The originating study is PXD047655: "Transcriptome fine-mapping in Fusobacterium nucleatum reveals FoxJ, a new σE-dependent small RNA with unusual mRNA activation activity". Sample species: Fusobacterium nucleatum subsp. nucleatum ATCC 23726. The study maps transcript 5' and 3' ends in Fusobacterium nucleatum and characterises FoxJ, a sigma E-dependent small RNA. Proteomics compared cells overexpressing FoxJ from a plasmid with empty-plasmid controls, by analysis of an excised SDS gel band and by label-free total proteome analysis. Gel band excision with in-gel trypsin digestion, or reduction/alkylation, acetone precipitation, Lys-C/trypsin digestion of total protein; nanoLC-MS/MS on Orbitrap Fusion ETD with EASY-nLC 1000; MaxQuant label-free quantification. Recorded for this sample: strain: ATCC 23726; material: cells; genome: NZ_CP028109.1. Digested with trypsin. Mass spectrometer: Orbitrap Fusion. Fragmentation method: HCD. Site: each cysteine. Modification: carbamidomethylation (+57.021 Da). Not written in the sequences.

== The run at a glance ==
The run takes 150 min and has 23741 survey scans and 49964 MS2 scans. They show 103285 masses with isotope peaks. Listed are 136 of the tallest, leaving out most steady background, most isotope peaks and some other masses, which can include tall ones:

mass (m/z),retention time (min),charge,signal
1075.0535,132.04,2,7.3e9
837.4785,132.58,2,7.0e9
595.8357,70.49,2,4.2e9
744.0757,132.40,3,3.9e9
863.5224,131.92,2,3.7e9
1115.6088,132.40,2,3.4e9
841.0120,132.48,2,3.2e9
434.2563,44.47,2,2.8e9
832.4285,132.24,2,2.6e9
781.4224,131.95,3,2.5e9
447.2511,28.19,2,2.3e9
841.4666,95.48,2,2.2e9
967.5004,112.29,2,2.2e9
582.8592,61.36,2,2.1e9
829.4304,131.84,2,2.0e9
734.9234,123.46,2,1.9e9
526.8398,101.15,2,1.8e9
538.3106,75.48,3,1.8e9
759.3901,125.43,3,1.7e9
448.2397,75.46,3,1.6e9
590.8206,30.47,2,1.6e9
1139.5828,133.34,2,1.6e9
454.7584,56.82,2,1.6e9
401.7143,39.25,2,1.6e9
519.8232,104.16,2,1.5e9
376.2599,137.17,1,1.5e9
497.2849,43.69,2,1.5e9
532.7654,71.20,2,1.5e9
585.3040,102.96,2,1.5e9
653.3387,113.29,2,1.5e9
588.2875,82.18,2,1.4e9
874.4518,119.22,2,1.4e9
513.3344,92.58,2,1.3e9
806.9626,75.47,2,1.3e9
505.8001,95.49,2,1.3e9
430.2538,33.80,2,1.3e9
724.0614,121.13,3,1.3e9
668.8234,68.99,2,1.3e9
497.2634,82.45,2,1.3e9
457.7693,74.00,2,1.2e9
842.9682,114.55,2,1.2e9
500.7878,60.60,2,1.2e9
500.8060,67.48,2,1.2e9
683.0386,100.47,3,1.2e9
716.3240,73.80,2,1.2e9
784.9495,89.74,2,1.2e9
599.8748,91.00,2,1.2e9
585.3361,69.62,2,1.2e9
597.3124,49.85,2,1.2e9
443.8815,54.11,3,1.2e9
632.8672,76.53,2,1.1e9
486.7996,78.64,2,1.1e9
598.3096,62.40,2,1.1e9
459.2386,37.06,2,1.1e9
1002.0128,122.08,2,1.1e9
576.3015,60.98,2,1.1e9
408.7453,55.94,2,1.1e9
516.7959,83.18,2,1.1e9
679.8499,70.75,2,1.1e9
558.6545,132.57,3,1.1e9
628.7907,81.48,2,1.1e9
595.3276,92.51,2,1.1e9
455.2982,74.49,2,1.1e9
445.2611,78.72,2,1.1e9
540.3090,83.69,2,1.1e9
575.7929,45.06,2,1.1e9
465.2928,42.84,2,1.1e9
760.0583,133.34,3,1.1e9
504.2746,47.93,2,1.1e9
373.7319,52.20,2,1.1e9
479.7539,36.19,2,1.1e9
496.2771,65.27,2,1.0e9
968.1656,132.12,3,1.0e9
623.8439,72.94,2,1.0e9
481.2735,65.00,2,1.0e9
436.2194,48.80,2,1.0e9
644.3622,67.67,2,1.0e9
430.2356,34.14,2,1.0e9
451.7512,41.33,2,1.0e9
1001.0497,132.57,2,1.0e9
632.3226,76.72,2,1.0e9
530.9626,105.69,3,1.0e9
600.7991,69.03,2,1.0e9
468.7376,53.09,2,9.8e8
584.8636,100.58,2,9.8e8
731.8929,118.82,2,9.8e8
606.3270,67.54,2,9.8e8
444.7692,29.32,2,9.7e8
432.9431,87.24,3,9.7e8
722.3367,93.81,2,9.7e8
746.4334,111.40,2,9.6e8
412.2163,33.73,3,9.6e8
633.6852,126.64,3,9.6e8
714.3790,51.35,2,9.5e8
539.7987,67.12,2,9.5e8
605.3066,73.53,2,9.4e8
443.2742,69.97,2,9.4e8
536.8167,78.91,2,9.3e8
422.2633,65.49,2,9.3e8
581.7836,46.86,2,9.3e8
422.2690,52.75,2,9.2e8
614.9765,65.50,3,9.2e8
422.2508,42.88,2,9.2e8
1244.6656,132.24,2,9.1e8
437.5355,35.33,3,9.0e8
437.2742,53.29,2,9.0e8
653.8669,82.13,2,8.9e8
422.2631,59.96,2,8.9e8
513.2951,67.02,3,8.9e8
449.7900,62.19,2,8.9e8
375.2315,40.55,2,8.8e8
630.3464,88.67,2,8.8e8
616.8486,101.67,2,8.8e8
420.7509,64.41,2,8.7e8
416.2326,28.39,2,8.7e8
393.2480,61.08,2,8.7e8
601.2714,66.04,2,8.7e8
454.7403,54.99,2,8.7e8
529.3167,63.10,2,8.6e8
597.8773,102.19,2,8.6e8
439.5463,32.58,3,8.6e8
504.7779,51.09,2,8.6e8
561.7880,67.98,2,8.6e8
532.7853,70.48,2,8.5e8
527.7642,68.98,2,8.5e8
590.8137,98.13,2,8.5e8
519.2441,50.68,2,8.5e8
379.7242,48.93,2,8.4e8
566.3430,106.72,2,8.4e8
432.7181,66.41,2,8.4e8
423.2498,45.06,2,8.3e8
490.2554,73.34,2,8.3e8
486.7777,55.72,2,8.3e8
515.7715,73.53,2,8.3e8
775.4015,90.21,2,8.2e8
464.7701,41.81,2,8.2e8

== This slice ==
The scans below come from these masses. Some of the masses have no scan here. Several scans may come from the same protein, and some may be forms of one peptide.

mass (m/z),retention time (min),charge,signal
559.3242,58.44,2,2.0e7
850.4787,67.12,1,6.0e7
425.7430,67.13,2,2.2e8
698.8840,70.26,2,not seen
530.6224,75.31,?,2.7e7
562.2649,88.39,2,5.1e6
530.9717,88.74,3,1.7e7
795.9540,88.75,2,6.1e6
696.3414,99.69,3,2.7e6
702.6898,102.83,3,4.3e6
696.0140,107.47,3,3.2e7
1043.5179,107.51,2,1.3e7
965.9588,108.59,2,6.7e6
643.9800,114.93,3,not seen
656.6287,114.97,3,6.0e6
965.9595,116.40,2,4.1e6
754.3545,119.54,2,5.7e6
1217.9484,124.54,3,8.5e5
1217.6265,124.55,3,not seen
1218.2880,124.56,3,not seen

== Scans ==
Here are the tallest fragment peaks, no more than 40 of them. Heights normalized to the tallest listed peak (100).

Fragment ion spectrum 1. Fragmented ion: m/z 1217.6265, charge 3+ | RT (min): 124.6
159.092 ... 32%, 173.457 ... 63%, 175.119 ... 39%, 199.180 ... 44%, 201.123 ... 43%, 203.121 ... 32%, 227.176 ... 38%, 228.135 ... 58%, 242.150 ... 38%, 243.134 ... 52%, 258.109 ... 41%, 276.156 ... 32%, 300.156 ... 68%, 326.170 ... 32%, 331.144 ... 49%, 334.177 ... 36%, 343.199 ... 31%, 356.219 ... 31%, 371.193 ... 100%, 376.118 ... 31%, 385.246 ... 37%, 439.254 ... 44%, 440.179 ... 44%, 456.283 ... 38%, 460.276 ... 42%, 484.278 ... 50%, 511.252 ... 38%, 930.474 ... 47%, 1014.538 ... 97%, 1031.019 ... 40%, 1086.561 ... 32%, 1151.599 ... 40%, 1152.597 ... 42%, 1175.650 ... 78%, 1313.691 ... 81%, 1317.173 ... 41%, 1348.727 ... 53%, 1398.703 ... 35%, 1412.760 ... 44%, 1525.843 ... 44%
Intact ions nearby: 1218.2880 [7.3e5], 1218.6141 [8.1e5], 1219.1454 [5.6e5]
Assignments: y2 +EK 276.16, y4 +AL 460.28, y20²⁺ 1086.56, y25²⁺ 1317.17, y26²⁺ +Y 1398.70, b3 +IAG 242.15, b4 +E 371.19, b5 +L 484.28, a4 343.20, a5 456.28
Best match: IAGELLEEYGASFVISGEVLGQRPMSQNSQALEK (0.60); alternatively another sequence or form (0.40)

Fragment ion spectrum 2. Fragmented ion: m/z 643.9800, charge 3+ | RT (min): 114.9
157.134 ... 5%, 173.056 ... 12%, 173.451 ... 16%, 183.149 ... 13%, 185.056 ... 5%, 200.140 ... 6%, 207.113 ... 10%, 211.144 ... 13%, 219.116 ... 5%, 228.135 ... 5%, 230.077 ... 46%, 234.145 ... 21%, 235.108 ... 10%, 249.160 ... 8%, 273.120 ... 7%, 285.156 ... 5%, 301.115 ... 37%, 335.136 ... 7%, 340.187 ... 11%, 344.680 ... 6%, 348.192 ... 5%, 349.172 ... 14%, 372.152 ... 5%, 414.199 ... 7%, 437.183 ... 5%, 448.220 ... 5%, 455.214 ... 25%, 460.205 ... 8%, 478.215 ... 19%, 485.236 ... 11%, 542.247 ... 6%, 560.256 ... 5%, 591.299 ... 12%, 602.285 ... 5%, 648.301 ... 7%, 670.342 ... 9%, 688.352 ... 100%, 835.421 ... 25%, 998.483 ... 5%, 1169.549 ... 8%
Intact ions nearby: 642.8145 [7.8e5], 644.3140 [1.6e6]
Assignments: y2 +SK 234.15, y3 +D 349.17, y4 +E 478.22, y5 +L 591.30, y6 +P 688.35, y6²⁺ 344.68, y7 +F 835.42, y8 +Y 998.48, y10 +GN 1169.55, b2 +DG 173.06, b3 +G 230.08, b4 +A 301.12, b5 +I 414.20, b6 +A 485.24, b7 +Y 648.30, y4-H2O 460.21, y6-H2O 670.34, a4 273.12, internal PL-CO 183.15, internal AY-CO 207.11, internal PL 211.14, internal AY 235.11, internal LGN 285.16, internal GNY 335.14, internal PLE 340.19, internal IAY 348.19, internal YLGN 448.22, internal PLED 455.21, internal PLEDS 542.25
Best match: DGGAIAYLGNYFPLEDSK (0.99)

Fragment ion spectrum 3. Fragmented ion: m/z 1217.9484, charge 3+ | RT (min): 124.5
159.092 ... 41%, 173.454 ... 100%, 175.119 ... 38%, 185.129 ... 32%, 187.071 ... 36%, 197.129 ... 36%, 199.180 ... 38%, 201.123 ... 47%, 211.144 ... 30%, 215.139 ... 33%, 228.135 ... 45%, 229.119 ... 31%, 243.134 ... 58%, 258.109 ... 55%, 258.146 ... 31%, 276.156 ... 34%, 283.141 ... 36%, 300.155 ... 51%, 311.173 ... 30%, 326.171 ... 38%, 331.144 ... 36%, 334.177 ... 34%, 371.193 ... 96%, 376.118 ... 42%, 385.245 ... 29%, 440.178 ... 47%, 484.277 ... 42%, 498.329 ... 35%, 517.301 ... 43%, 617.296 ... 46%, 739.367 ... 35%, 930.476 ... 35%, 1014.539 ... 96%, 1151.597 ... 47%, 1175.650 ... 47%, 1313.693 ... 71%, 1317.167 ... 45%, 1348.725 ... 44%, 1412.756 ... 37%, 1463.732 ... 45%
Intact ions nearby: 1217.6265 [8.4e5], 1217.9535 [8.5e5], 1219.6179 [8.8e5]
Assignments: y2 +EK 276.16, y25²⁺ 1317.17, b2 +IA 185.13, b4 +GE 371.19, b5 +L 484.28, y2-H2O 258.15
Best match: IAGELLEEYGASFVISGEVLGQRPMSQNSQALEK isolated at M+1 (0.45); alternatively IAGELLEEYGASFVISGEVLGQRPMSQN(+0.98)SQALEK (0.05); alternatively another sequence or form (0.50)
A deamidated peptide is hard to tell from a heavier isotope of the unmodified one.

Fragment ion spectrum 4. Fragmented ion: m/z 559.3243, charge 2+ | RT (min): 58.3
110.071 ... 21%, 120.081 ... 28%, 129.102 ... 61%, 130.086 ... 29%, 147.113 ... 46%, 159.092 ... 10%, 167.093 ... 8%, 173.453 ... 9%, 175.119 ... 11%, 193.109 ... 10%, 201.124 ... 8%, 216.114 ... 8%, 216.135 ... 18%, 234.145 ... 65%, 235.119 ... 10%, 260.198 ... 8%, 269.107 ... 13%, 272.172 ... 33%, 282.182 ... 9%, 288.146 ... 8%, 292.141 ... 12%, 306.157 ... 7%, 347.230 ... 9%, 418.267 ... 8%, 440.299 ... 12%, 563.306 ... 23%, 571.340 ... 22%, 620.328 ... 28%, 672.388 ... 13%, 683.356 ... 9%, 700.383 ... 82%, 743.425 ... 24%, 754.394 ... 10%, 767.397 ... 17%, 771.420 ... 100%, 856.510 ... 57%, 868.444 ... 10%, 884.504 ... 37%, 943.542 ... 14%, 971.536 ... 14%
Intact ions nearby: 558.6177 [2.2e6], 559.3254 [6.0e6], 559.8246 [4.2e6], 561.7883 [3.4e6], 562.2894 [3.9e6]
Assignments: y1 +K 147.11, y2 +S 234.15, y3 +L 347.23, y4 +A 418.27, b4 440.30, b5 +M 571.34, b6 +E 700.38, b7 +A 771.42, b8 +L 884.50, b9 +S 971.54, y1-H2O 129.10, y1-NH3 130.09, y2-H2O 216.14, b6-NH3 683.36, b7-NH3 754.39, a6 672.39, a7 743.43, a8 856.51, a9 943.54, internal LS 201.12
Best match: RIVAMEALSK (0.80); alternatively RLVAMEALSK (0.20)
Mass alone cannot separate the I and L versions.

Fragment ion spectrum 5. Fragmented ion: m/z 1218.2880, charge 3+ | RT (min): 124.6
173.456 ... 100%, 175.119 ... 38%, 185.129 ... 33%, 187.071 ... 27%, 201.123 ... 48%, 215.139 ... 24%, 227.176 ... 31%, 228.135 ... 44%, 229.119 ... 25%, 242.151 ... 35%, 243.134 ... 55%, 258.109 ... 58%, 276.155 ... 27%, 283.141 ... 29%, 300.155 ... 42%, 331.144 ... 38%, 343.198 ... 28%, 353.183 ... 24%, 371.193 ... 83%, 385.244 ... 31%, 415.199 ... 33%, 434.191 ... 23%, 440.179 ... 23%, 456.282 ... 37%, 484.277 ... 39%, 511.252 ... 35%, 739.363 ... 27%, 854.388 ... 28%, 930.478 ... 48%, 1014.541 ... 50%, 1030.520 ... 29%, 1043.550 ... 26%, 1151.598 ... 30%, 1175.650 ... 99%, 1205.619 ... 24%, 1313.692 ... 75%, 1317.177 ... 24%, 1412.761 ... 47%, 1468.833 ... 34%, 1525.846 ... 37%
Assignments: y2 +EK 276.16, y25²⁺ 1317.18, b2 +IA 185.13, b3 +G 242.15, b4 +E 371.19, b5 +L 484.28, b4-H2O 353.18, a4 343.20, a5 456.28
Best match: IAGELLEEYGASFVISGEVLGQRPMSQNSQALEK isolated at M+2 (0.60); alternatively another sequence or form (0.40)

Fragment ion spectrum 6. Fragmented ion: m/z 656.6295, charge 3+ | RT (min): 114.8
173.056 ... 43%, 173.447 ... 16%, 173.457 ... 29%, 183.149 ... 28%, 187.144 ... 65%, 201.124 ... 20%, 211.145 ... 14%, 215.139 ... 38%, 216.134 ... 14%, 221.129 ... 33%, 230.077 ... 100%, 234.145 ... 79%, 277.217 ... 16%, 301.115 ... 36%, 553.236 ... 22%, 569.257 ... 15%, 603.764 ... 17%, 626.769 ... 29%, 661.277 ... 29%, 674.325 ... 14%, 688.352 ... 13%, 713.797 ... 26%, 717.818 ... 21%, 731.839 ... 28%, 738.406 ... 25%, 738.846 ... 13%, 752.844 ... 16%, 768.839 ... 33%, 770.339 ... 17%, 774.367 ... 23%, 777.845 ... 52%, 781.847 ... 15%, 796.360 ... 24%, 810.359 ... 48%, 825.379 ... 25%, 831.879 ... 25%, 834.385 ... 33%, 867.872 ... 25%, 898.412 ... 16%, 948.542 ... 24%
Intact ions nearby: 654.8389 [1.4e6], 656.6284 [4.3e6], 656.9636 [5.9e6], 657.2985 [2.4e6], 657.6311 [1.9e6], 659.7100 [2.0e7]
Assignments: none
Best match: no reliable match

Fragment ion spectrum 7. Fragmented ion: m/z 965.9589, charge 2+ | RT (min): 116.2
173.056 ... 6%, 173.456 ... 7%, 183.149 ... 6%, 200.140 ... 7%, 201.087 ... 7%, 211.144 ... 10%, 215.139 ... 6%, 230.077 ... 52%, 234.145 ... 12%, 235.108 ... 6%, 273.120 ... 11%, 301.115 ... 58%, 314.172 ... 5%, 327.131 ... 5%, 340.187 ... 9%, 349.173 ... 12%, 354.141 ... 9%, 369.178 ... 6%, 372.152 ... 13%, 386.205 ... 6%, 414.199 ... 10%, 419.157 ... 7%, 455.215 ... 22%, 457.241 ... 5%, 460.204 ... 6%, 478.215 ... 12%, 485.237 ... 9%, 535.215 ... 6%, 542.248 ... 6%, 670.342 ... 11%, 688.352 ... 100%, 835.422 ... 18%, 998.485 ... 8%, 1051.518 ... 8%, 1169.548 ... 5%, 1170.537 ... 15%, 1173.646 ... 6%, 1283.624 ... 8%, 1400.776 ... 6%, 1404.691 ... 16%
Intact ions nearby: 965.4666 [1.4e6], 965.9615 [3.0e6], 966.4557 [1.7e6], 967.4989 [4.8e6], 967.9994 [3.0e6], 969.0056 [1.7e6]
Against scan 2, this peptide measures about 0.99 Da heavier. Recurring here: that scan's b5, b6, y2, y3, y4, y6, y7 and y8. Shifted by that mass: that scan's y10 to 1170.54.
Assignments: y2 +SK 234.15, y3 +D 349.17, y4 +E 478.22, y6 +PL 688.35, y7 +F 835.42, y8 +Y 998.49, y10 +GN(+0.98) 1170.54, y11 +L 1283.62, b2 +DG 173.06, b3 +G 230.08, b4 +A 301.12, b5 +I 414.20, b6 +A 485.24, y4-H2O 460.20, y6-H2O 670.34, a4 273.12, a5 386.21, a6 457.24, internal PL-CO 183.15, internal PL 211.14, internal AY 235.11, internal PLE 340.19, internal PLED 455.22, internal PLEDS 542.25
Best match: DGGAIAYLGN(+0.98)YFPLEDSK (0.95)

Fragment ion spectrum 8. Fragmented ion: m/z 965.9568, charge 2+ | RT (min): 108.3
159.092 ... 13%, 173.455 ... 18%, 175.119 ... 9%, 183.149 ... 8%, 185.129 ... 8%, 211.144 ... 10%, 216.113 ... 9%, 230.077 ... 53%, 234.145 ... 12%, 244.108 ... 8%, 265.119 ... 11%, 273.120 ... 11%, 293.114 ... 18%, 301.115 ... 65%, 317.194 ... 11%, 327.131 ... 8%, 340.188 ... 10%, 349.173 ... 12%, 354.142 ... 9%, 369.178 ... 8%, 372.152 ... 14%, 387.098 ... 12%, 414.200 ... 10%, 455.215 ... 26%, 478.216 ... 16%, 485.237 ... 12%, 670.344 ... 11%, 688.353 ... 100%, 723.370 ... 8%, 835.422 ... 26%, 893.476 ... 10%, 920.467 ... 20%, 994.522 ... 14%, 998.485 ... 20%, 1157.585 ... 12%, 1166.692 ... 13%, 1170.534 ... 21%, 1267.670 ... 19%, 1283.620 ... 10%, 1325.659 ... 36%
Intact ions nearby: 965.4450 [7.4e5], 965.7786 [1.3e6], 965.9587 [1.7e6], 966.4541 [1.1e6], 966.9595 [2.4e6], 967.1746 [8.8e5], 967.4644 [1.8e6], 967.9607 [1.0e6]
The same precursor as scan 7, but 8 min earlier. Shared peaks include that scan's y2, y3, y4, y6, y7, y8, y10 and y11.
Assignments: y2 +SK 234.15, y3 +D 349.17, y4 +E 478.22, y6 +PL 688.35, y7 +F 835.42, y8 +Y 998.49, y10 +GN(+0.98) 1170.53, y11 +L 1283.62, b3 +DGG 230.08, b4 +A 301.12, b5 +I 414.20, b6 +A 485.24, y6-H2O 670.34, a4 273.12, internal PL-CO 183.15, internal AI 185.13, internal PL 211.14, internal PLE 340.19, internal PLED 455.22
Best match: DGGAIAYLGN(+0.98)YFPLEDSK (0.98)

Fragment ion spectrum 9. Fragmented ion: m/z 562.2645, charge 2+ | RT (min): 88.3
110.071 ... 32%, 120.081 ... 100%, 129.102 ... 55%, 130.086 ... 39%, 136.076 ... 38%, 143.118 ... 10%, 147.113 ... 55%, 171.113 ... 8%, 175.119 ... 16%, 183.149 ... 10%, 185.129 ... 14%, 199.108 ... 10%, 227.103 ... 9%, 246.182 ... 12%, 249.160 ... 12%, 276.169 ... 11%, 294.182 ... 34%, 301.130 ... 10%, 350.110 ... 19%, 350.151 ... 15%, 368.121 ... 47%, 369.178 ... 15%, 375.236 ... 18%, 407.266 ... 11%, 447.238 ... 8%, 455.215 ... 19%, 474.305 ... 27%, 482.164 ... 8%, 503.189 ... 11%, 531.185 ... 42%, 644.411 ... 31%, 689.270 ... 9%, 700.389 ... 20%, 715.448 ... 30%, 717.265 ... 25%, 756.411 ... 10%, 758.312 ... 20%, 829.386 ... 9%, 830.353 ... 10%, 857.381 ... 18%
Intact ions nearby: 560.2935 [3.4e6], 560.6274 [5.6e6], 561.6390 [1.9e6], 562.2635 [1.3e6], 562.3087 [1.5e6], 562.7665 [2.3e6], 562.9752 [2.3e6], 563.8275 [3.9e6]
Assignments: y1 +K 147.11, y2 +F 294.18, y3 +L 407.27, y5 +YW 756.41, y6²⁺ +H 447.24, b3 +DDH 368.12, b4 +Y 531.19, b5 +W 717.27, b6 +L 830.35, y1-H2O 129.10, y1-NH3 130.09, y2-H2O 276.17, b3-H2O 350.11, a4 503.19, a5 689.27, internal HY 301.13, internal YW 350.15, imm H 110.07, imm F 120.08, imm Y 136.08
Best match: DDHYWLFK (0.99)

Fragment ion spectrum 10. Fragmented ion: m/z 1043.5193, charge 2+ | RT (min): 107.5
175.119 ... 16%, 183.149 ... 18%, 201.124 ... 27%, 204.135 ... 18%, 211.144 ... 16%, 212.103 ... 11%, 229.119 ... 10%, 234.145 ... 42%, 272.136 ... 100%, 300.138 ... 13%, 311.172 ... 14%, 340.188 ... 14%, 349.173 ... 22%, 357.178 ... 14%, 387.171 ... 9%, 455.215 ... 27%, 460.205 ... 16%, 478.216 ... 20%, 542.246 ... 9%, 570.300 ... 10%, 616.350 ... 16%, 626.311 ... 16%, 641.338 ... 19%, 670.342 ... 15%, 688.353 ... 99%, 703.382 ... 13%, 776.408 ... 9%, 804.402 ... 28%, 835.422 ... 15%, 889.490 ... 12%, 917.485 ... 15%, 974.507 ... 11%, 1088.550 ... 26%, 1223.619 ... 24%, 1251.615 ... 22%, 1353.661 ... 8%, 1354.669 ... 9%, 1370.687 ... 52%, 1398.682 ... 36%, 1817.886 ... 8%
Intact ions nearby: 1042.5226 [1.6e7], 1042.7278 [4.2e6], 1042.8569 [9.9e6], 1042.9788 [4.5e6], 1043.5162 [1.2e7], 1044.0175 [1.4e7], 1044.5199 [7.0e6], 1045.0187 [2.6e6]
Relative to scan 2, the neutral mass is about 156.11 Da heavier. Shared peaks include scan 2's y2, y3, y4, y6 and y7. Shifted by that mass: scan 2's b5 to 570.30 (b6 here), b6 to 641.34 (b7 here), b7 to 804.40 (b8 here).
Assignments: y2 +SK 234.15, y3 +D 349.17, y4 +E 478.22, y6 +PL 688.35, y7 +F 835.42, b2 +RD 272.14, b6 570.30, b7 +A 641.34, b8 +Y 804.40, b9 +L 917.49, b10 +G 974.51, b11 +N 1088.55, b12 +Y 1251.62, b12²⁺ 626.31, b13 +F 1398.68, y4-H2O 460.21, y6-H2O 670.34, a8 776.41, a9 889.49, a12 1223.62, a13 1370.69, internal PL-CO 183.15, internal PL 211.14, internal PLE 340.19, internal PLED 455.22, internal PLEDS 542.25
Best match: RDGGAIAYLGNYFPLEDSK (0.99)

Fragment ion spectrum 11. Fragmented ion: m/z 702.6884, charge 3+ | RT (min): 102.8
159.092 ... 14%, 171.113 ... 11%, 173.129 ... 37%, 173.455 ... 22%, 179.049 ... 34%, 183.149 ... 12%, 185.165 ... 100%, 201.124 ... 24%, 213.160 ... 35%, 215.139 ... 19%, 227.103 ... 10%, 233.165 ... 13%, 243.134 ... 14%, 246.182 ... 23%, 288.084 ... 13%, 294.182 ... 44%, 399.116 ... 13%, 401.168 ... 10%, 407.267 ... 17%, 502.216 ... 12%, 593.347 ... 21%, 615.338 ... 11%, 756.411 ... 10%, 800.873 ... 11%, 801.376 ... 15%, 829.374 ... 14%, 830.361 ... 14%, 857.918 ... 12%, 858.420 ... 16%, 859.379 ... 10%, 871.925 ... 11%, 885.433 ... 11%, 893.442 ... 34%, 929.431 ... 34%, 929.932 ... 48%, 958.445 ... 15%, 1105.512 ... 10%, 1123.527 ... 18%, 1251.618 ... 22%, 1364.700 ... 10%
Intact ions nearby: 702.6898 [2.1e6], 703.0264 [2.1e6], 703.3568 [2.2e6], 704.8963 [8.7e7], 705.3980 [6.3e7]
Against scan 9, this peptide measures about 982.53 Da heavier. The peaks in common include scan 9's y2, y3 and y5.
Assignments: y2 +FK 294.18, y3 +L 407.27, y4 +W 593.35, y5 +Y 756.41, y8 +DDH 1123.53, y9 +K 1251.62, y10 +L 1364.70, b2 +VL 213.16, y8-H2O 1105.51, a2 185.17, internal DDG 288.08, internal DDGL 401.17, imm W 159.09
Best match: VLEDDGLLKDDHYWLFK (0.99)

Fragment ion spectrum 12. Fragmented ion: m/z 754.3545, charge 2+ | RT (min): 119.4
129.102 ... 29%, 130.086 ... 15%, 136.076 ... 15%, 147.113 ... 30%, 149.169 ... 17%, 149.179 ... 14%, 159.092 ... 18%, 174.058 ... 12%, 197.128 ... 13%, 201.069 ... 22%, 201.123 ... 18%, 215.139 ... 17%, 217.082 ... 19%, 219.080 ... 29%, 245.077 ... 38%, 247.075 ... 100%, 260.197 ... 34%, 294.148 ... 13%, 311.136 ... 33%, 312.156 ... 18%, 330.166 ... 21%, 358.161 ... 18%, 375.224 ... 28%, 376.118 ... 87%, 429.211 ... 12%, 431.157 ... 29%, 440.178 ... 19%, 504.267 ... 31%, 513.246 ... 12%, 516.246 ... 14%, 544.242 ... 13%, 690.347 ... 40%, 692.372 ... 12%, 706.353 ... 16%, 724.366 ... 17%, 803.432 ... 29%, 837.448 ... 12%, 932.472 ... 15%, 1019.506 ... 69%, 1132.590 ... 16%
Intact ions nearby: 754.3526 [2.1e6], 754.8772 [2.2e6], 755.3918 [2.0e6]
Assignments: y1 +K 147.11, y2 +L 260.20, y3 +D 375.22, y4 +E 504.27, y5 +W 690.35, y6 +L 803.43, y7 +E 932.47, y8 +S 1019.51, y9 +I 1132.59, b2 +MD 247.08, b3 +E 376.12, y1-H2O 129.10, y1-NH3 130.09, a2 219.08, internal IS 201.12, internal SE 217.08, internal DE 245.08, internal EIS-H2O 312.16, internal EIS 330.17, internal DEI 358.16, internal ELW 429.21, internal WED 431.16, internal SELW 516.25, internal LWED 544.24, imm W 159.09
Best match: MDEISELWEDLK (0.99)

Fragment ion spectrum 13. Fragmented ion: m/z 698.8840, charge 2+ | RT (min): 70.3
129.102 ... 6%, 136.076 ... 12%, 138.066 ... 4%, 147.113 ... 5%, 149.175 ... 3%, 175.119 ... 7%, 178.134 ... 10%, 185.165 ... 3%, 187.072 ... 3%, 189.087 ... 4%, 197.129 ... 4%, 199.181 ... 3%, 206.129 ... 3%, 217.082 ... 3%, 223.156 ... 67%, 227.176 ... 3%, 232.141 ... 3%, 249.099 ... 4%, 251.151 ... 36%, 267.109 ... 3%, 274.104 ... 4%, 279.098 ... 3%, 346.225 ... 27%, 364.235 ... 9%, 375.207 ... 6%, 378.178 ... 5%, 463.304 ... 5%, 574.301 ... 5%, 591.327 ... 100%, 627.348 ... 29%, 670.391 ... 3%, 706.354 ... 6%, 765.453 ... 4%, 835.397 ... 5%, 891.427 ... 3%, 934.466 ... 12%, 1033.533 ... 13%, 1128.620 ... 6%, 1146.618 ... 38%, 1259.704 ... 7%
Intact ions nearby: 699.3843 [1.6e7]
Assignments: y1 +R 175.12, y2 +G 232.14, y5 +PVY 591.33, y6 +D 706.35, y7 +E 835.40, y8 +V 934.47, y9 +V 1033.53, y10 +L 1146.62, y11 +I 1259.70, b2 +HI 251.15, b3 +L 364.24, b4 +V 463.30, y3-NH3 378.18, y5-NH3 574.30, b3-H2O 346.23, a2 223.16, internal PV 197.13, internal IL-CO 199.18, internal IL 227.18, imm Y 136.08
Best match: HILVVEDPVYGR (0.99)

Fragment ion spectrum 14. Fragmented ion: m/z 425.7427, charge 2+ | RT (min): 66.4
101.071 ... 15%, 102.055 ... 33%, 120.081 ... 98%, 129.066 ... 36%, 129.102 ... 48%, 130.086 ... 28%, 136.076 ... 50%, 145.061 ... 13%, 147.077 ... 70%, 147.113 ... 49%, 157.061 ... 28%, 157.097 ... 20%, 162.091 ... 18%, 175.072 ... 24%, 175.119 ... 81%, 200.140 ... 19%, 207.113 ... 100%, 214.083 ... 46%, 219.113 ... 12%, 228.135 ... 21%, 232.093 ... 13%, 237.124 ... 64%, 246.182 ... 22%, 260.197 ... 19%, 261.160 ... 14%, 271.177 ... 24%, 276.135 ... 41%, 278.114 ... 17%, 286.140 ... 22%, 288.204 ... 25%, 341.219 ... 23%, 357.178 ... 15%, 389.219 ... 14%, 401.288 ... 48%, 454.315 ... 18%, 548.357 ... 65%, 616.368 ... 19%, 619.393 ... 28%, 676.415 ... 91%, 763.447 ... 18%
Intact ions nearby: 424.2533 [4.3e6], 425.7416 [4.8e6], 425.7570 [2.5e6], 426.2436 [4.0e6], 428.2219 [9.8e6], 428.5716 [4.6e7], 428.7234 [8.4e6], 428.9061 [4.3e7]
Assignments: y1 +R 175.12, y2 +I 288.20, y3 +L 401.29, y4 +F 548.36, y5 +A 619.39, y6 +G 676.42, y7 +S 763.45, b2 +SS 175.07, b3 +G 232.09, y2-NH3 271.18, b2-H2O 157.06, b3-H2O 214.08, a2 147.08, internal GA-CO 101.07, internal GA 129.07, internal SG 145.06, internal AF 219.11, internal FL 261.16, internal GAF 276.14, internal GAFL 389.22, imm F 120.08
Best match: SSGAFLIR (0.99)

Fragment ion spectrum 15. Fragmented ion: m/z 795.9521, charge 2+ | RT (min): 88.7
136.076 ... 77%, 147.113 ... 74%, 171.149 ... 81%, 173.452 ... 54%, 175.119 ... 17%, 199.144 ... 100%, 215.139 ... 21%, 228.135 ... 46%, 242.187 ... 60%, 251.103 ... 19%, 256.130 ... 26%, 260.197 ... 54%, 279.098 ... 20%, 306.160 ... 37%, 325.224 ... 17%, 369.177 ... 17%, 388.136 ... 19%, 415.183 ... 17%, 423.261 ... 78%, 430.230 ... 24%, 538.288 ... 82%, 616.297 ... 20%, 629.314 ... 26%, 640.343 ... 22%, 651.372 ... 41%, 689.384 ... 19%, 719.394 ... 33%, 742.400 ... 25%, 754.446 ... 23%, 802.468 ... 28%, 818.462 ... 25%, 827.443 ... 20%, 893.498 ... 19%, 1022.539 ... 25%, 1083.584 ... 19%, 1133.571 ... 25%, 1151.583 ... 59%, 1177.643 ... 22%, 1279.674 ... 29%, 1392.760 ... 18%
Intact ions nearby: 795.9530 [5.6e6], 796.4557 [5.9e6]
Assignments: y1 +K 147.11, y2 +L 260.20, y3 +Y 423.26, y4 +N(+0.98) 538.29, y5 +L 651.37, y7 +EI 893.50, y8 +E 1022.54, y9 +E 1151.58, y10 +K 1279.67, y10²⁺ 640.34, y11 +L 1392.76, b2 +VV 199.14, y2-H2O 242.19, y9-H2O 1133.57, a2 171.15, internal N(+0.98)Y-CO 251.10, internal N(+0.98)Y 279.10, internal EEE 388.14, imm Y 136.08
Best match: VVLKEEEILN(+0.98)YLK (0.99)

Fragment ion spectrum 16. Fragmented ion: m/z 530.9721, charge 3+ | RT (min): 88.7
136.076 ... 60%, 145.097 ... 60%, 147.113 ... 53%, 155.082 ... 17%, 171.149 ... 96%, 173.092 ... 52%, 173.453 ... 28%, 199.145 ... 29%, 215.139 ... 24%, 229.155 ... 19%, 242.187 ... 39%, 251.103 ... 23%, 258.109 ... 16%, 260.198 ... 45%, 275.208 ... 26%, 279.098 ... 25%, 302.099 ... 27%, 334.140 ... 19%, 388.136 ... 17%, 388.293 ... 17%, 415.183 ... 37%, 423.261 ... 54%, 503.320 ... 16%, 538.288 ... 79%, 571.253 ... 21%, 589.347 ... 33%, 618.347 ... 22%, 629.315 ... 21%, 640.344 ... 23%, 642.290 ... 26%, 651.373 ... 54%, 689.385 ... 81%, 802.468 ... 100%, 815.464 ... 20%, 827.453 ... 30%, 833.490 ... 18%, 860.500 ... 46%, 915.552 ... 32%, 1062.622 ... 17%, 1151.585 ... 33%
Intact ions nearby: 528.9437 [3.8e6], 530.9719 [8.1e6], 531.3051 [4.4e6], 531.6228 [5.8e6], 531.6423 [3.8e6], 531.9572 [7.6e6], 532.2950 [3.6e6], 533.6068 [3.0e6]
Same neutral mass as scan 15, in a different charge state and at about the same time. Recurring here: scan 15's b2, y1, y2, y3, y4, y5, y9 and y10²⁺.
Assignments: y1 +K 147.11, y2 +L 260.20, y3 +Y 423.26, y4 +N(+0.98) 538.29, y5 +L 651.37, y9 1151.59, y10²⁺ +K 640.34, b2 +VV 199.15, b7 827.45, y2-H2O 242.19, a2 171.15, internal EEE 388.14, imm Y 136.08
Best match: VVLKEEEILN(+0.98)YLK (0.99)

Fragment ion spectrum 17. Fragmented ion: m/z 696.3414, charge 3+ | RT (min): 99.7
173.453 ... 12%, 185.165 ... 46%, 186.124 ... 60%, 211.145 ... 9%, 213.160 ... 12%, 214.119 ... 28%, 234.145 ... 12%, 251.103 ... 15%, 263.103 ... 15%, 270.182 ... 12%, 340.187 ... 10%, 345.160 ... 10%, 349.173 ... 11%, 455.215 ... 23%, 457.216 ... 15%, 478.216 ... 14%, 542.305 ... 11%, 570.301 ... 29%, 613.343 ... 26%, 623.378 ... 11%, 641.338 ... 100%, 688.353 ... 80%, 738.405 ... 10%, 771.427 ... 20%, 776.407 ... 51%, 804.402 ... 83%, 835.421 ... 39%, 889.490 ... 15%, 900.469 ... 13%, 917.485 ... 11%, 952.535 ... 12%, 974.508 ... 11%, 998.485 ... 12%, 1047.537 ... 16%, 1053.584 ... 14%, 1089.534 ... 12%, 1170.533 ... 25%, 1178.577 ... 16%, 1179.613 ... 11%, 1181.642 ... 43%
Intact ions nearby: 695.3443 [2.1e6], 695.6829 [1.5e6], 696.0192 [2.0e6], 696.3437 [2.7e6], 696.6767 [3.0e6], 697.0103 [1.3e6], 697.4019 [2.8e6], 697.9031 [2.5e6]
Relative to scan 10, this peptide measures about 0.98 Da heavier. Recurring here: scan 10's b8, b9, b10, y2, y3, y4, y6 and y7. Moved by the same mass: scan 10's b11 to 1089.53.
Assignments: y2 +SK 234.15, y3 +D 349.17, y4 +E 478.22, y6 +PL 688.35, y7 +F 835.42, y8 +Y 998.49, y10 +GN(+0.98) 1170.53, b5 457.22, b6 +I 570.30, b7 +A 641.34, b8 +Y 804.40, b9 +L 917.49, b10 +G 974.51, b11 +N(+0.98) 1089.53, a6 542.31, a7 613.34, a8 776.41, a9 889.49, internal PL 211.15, internal PLE 340.19, internal PLED 455.22
Best match: RDGGAIAYLGN(+0.98)YFPLEDSK (0.99)

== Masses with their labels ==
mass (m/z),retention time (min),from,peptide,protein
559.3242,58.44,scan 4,RIVAMEALSK (I or L uncertain),rpsP
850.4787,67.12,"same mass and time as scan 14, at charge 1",SSGAFLIR,"Uracil-DNA glycosylase, family 4 (D5REE2)"
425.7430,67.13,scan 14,SSGAFLIR,"Uracil-DNA glycosylase, family 4 (D5REE2)"
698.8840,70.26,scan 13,HILVVEDPVYGR,Thiamine biosynthesis protein (D5RAH3)
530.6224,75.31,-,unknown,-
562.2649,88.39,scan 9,DDHYWLFK,Thiamine biosynthesis protein (D5RAH3)
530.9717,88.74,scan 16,VVLKEEEILN(+0.98)YLK,rpsP
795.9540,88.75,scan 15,VVLKEEEILN(+0.98)YLK,rpsP
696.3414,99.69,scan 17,RDGGAIAYLGN(+0.98)YFPLEDSK,rpsP
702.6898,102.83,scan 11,VLEDDGLLKDDHYWLFK,Thiamine biosynthesis protein (D5RAH3)
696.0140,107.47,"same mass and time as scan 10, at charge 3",RDGGAIAYLGNYFPLEDSK,rpsP
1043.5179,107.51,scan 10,RDGGAIAYLGNYFPLEDSK,rpsP
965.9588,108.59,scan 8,DGGAIAYLGN(+0.98)YFPLEDSK,rpsP
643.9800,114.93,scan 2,DGGAIAYLGNYFPLEDSK,rpsP
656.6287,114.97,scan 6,unknown,-
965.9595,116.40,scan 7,DGGAIAYLGN(+0.98)YFPLEDSK,rpsP
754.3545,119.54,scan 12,MDEISELWEDLK,"Uracil-DNA glycosylase, family 4 (D5REE2)"
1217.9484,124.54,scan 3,IAGELLEEYGASFVISGEVLGQRPMSQNSQALEK isolated at M+1 (only a guess),"Thiamine biosynthesis protein (D5RAH3), if the peptide is right"
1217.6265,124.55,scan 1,IAGELLEEYGASFVISGEVLGQRPMSQNSQALEK (uncertain),"Thiamine biosynthesis protein (D5RAH3), if the peptide is right"
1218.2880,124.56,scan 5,IAGELLEEYGASFVISGEVLGQRPMSQNSQALEK isolated at M+2 (uncertain),"Thiamine biosynthesis protein (D5RAH3), if the peptide is right"

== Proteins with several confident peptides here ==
- Scans 2, 4, 7, 8, 10, 15, 16 and 17: 4 peptides of Small ribosomal subunit protein bS16 (rpsP, Q8RDV8). These scans cover residues 18-59 of its 87 residues.
- Scans 9, 11 and 13: 3 peptides of Thiamine biosynthesis protein (HMPREF0397_0208, D5RAH3). These scans cover residues 67-78 and 207-223 of its 333 residues. Scans 1, 3 and 5 may belong here too.
- Scans 12 and 14: 2 peptides of Uracil-DNA glycosylase, family 4 (HMPREF0397_1577, D5REE2). These scans cover residues 4-15 and 65-72 of its 198 residues.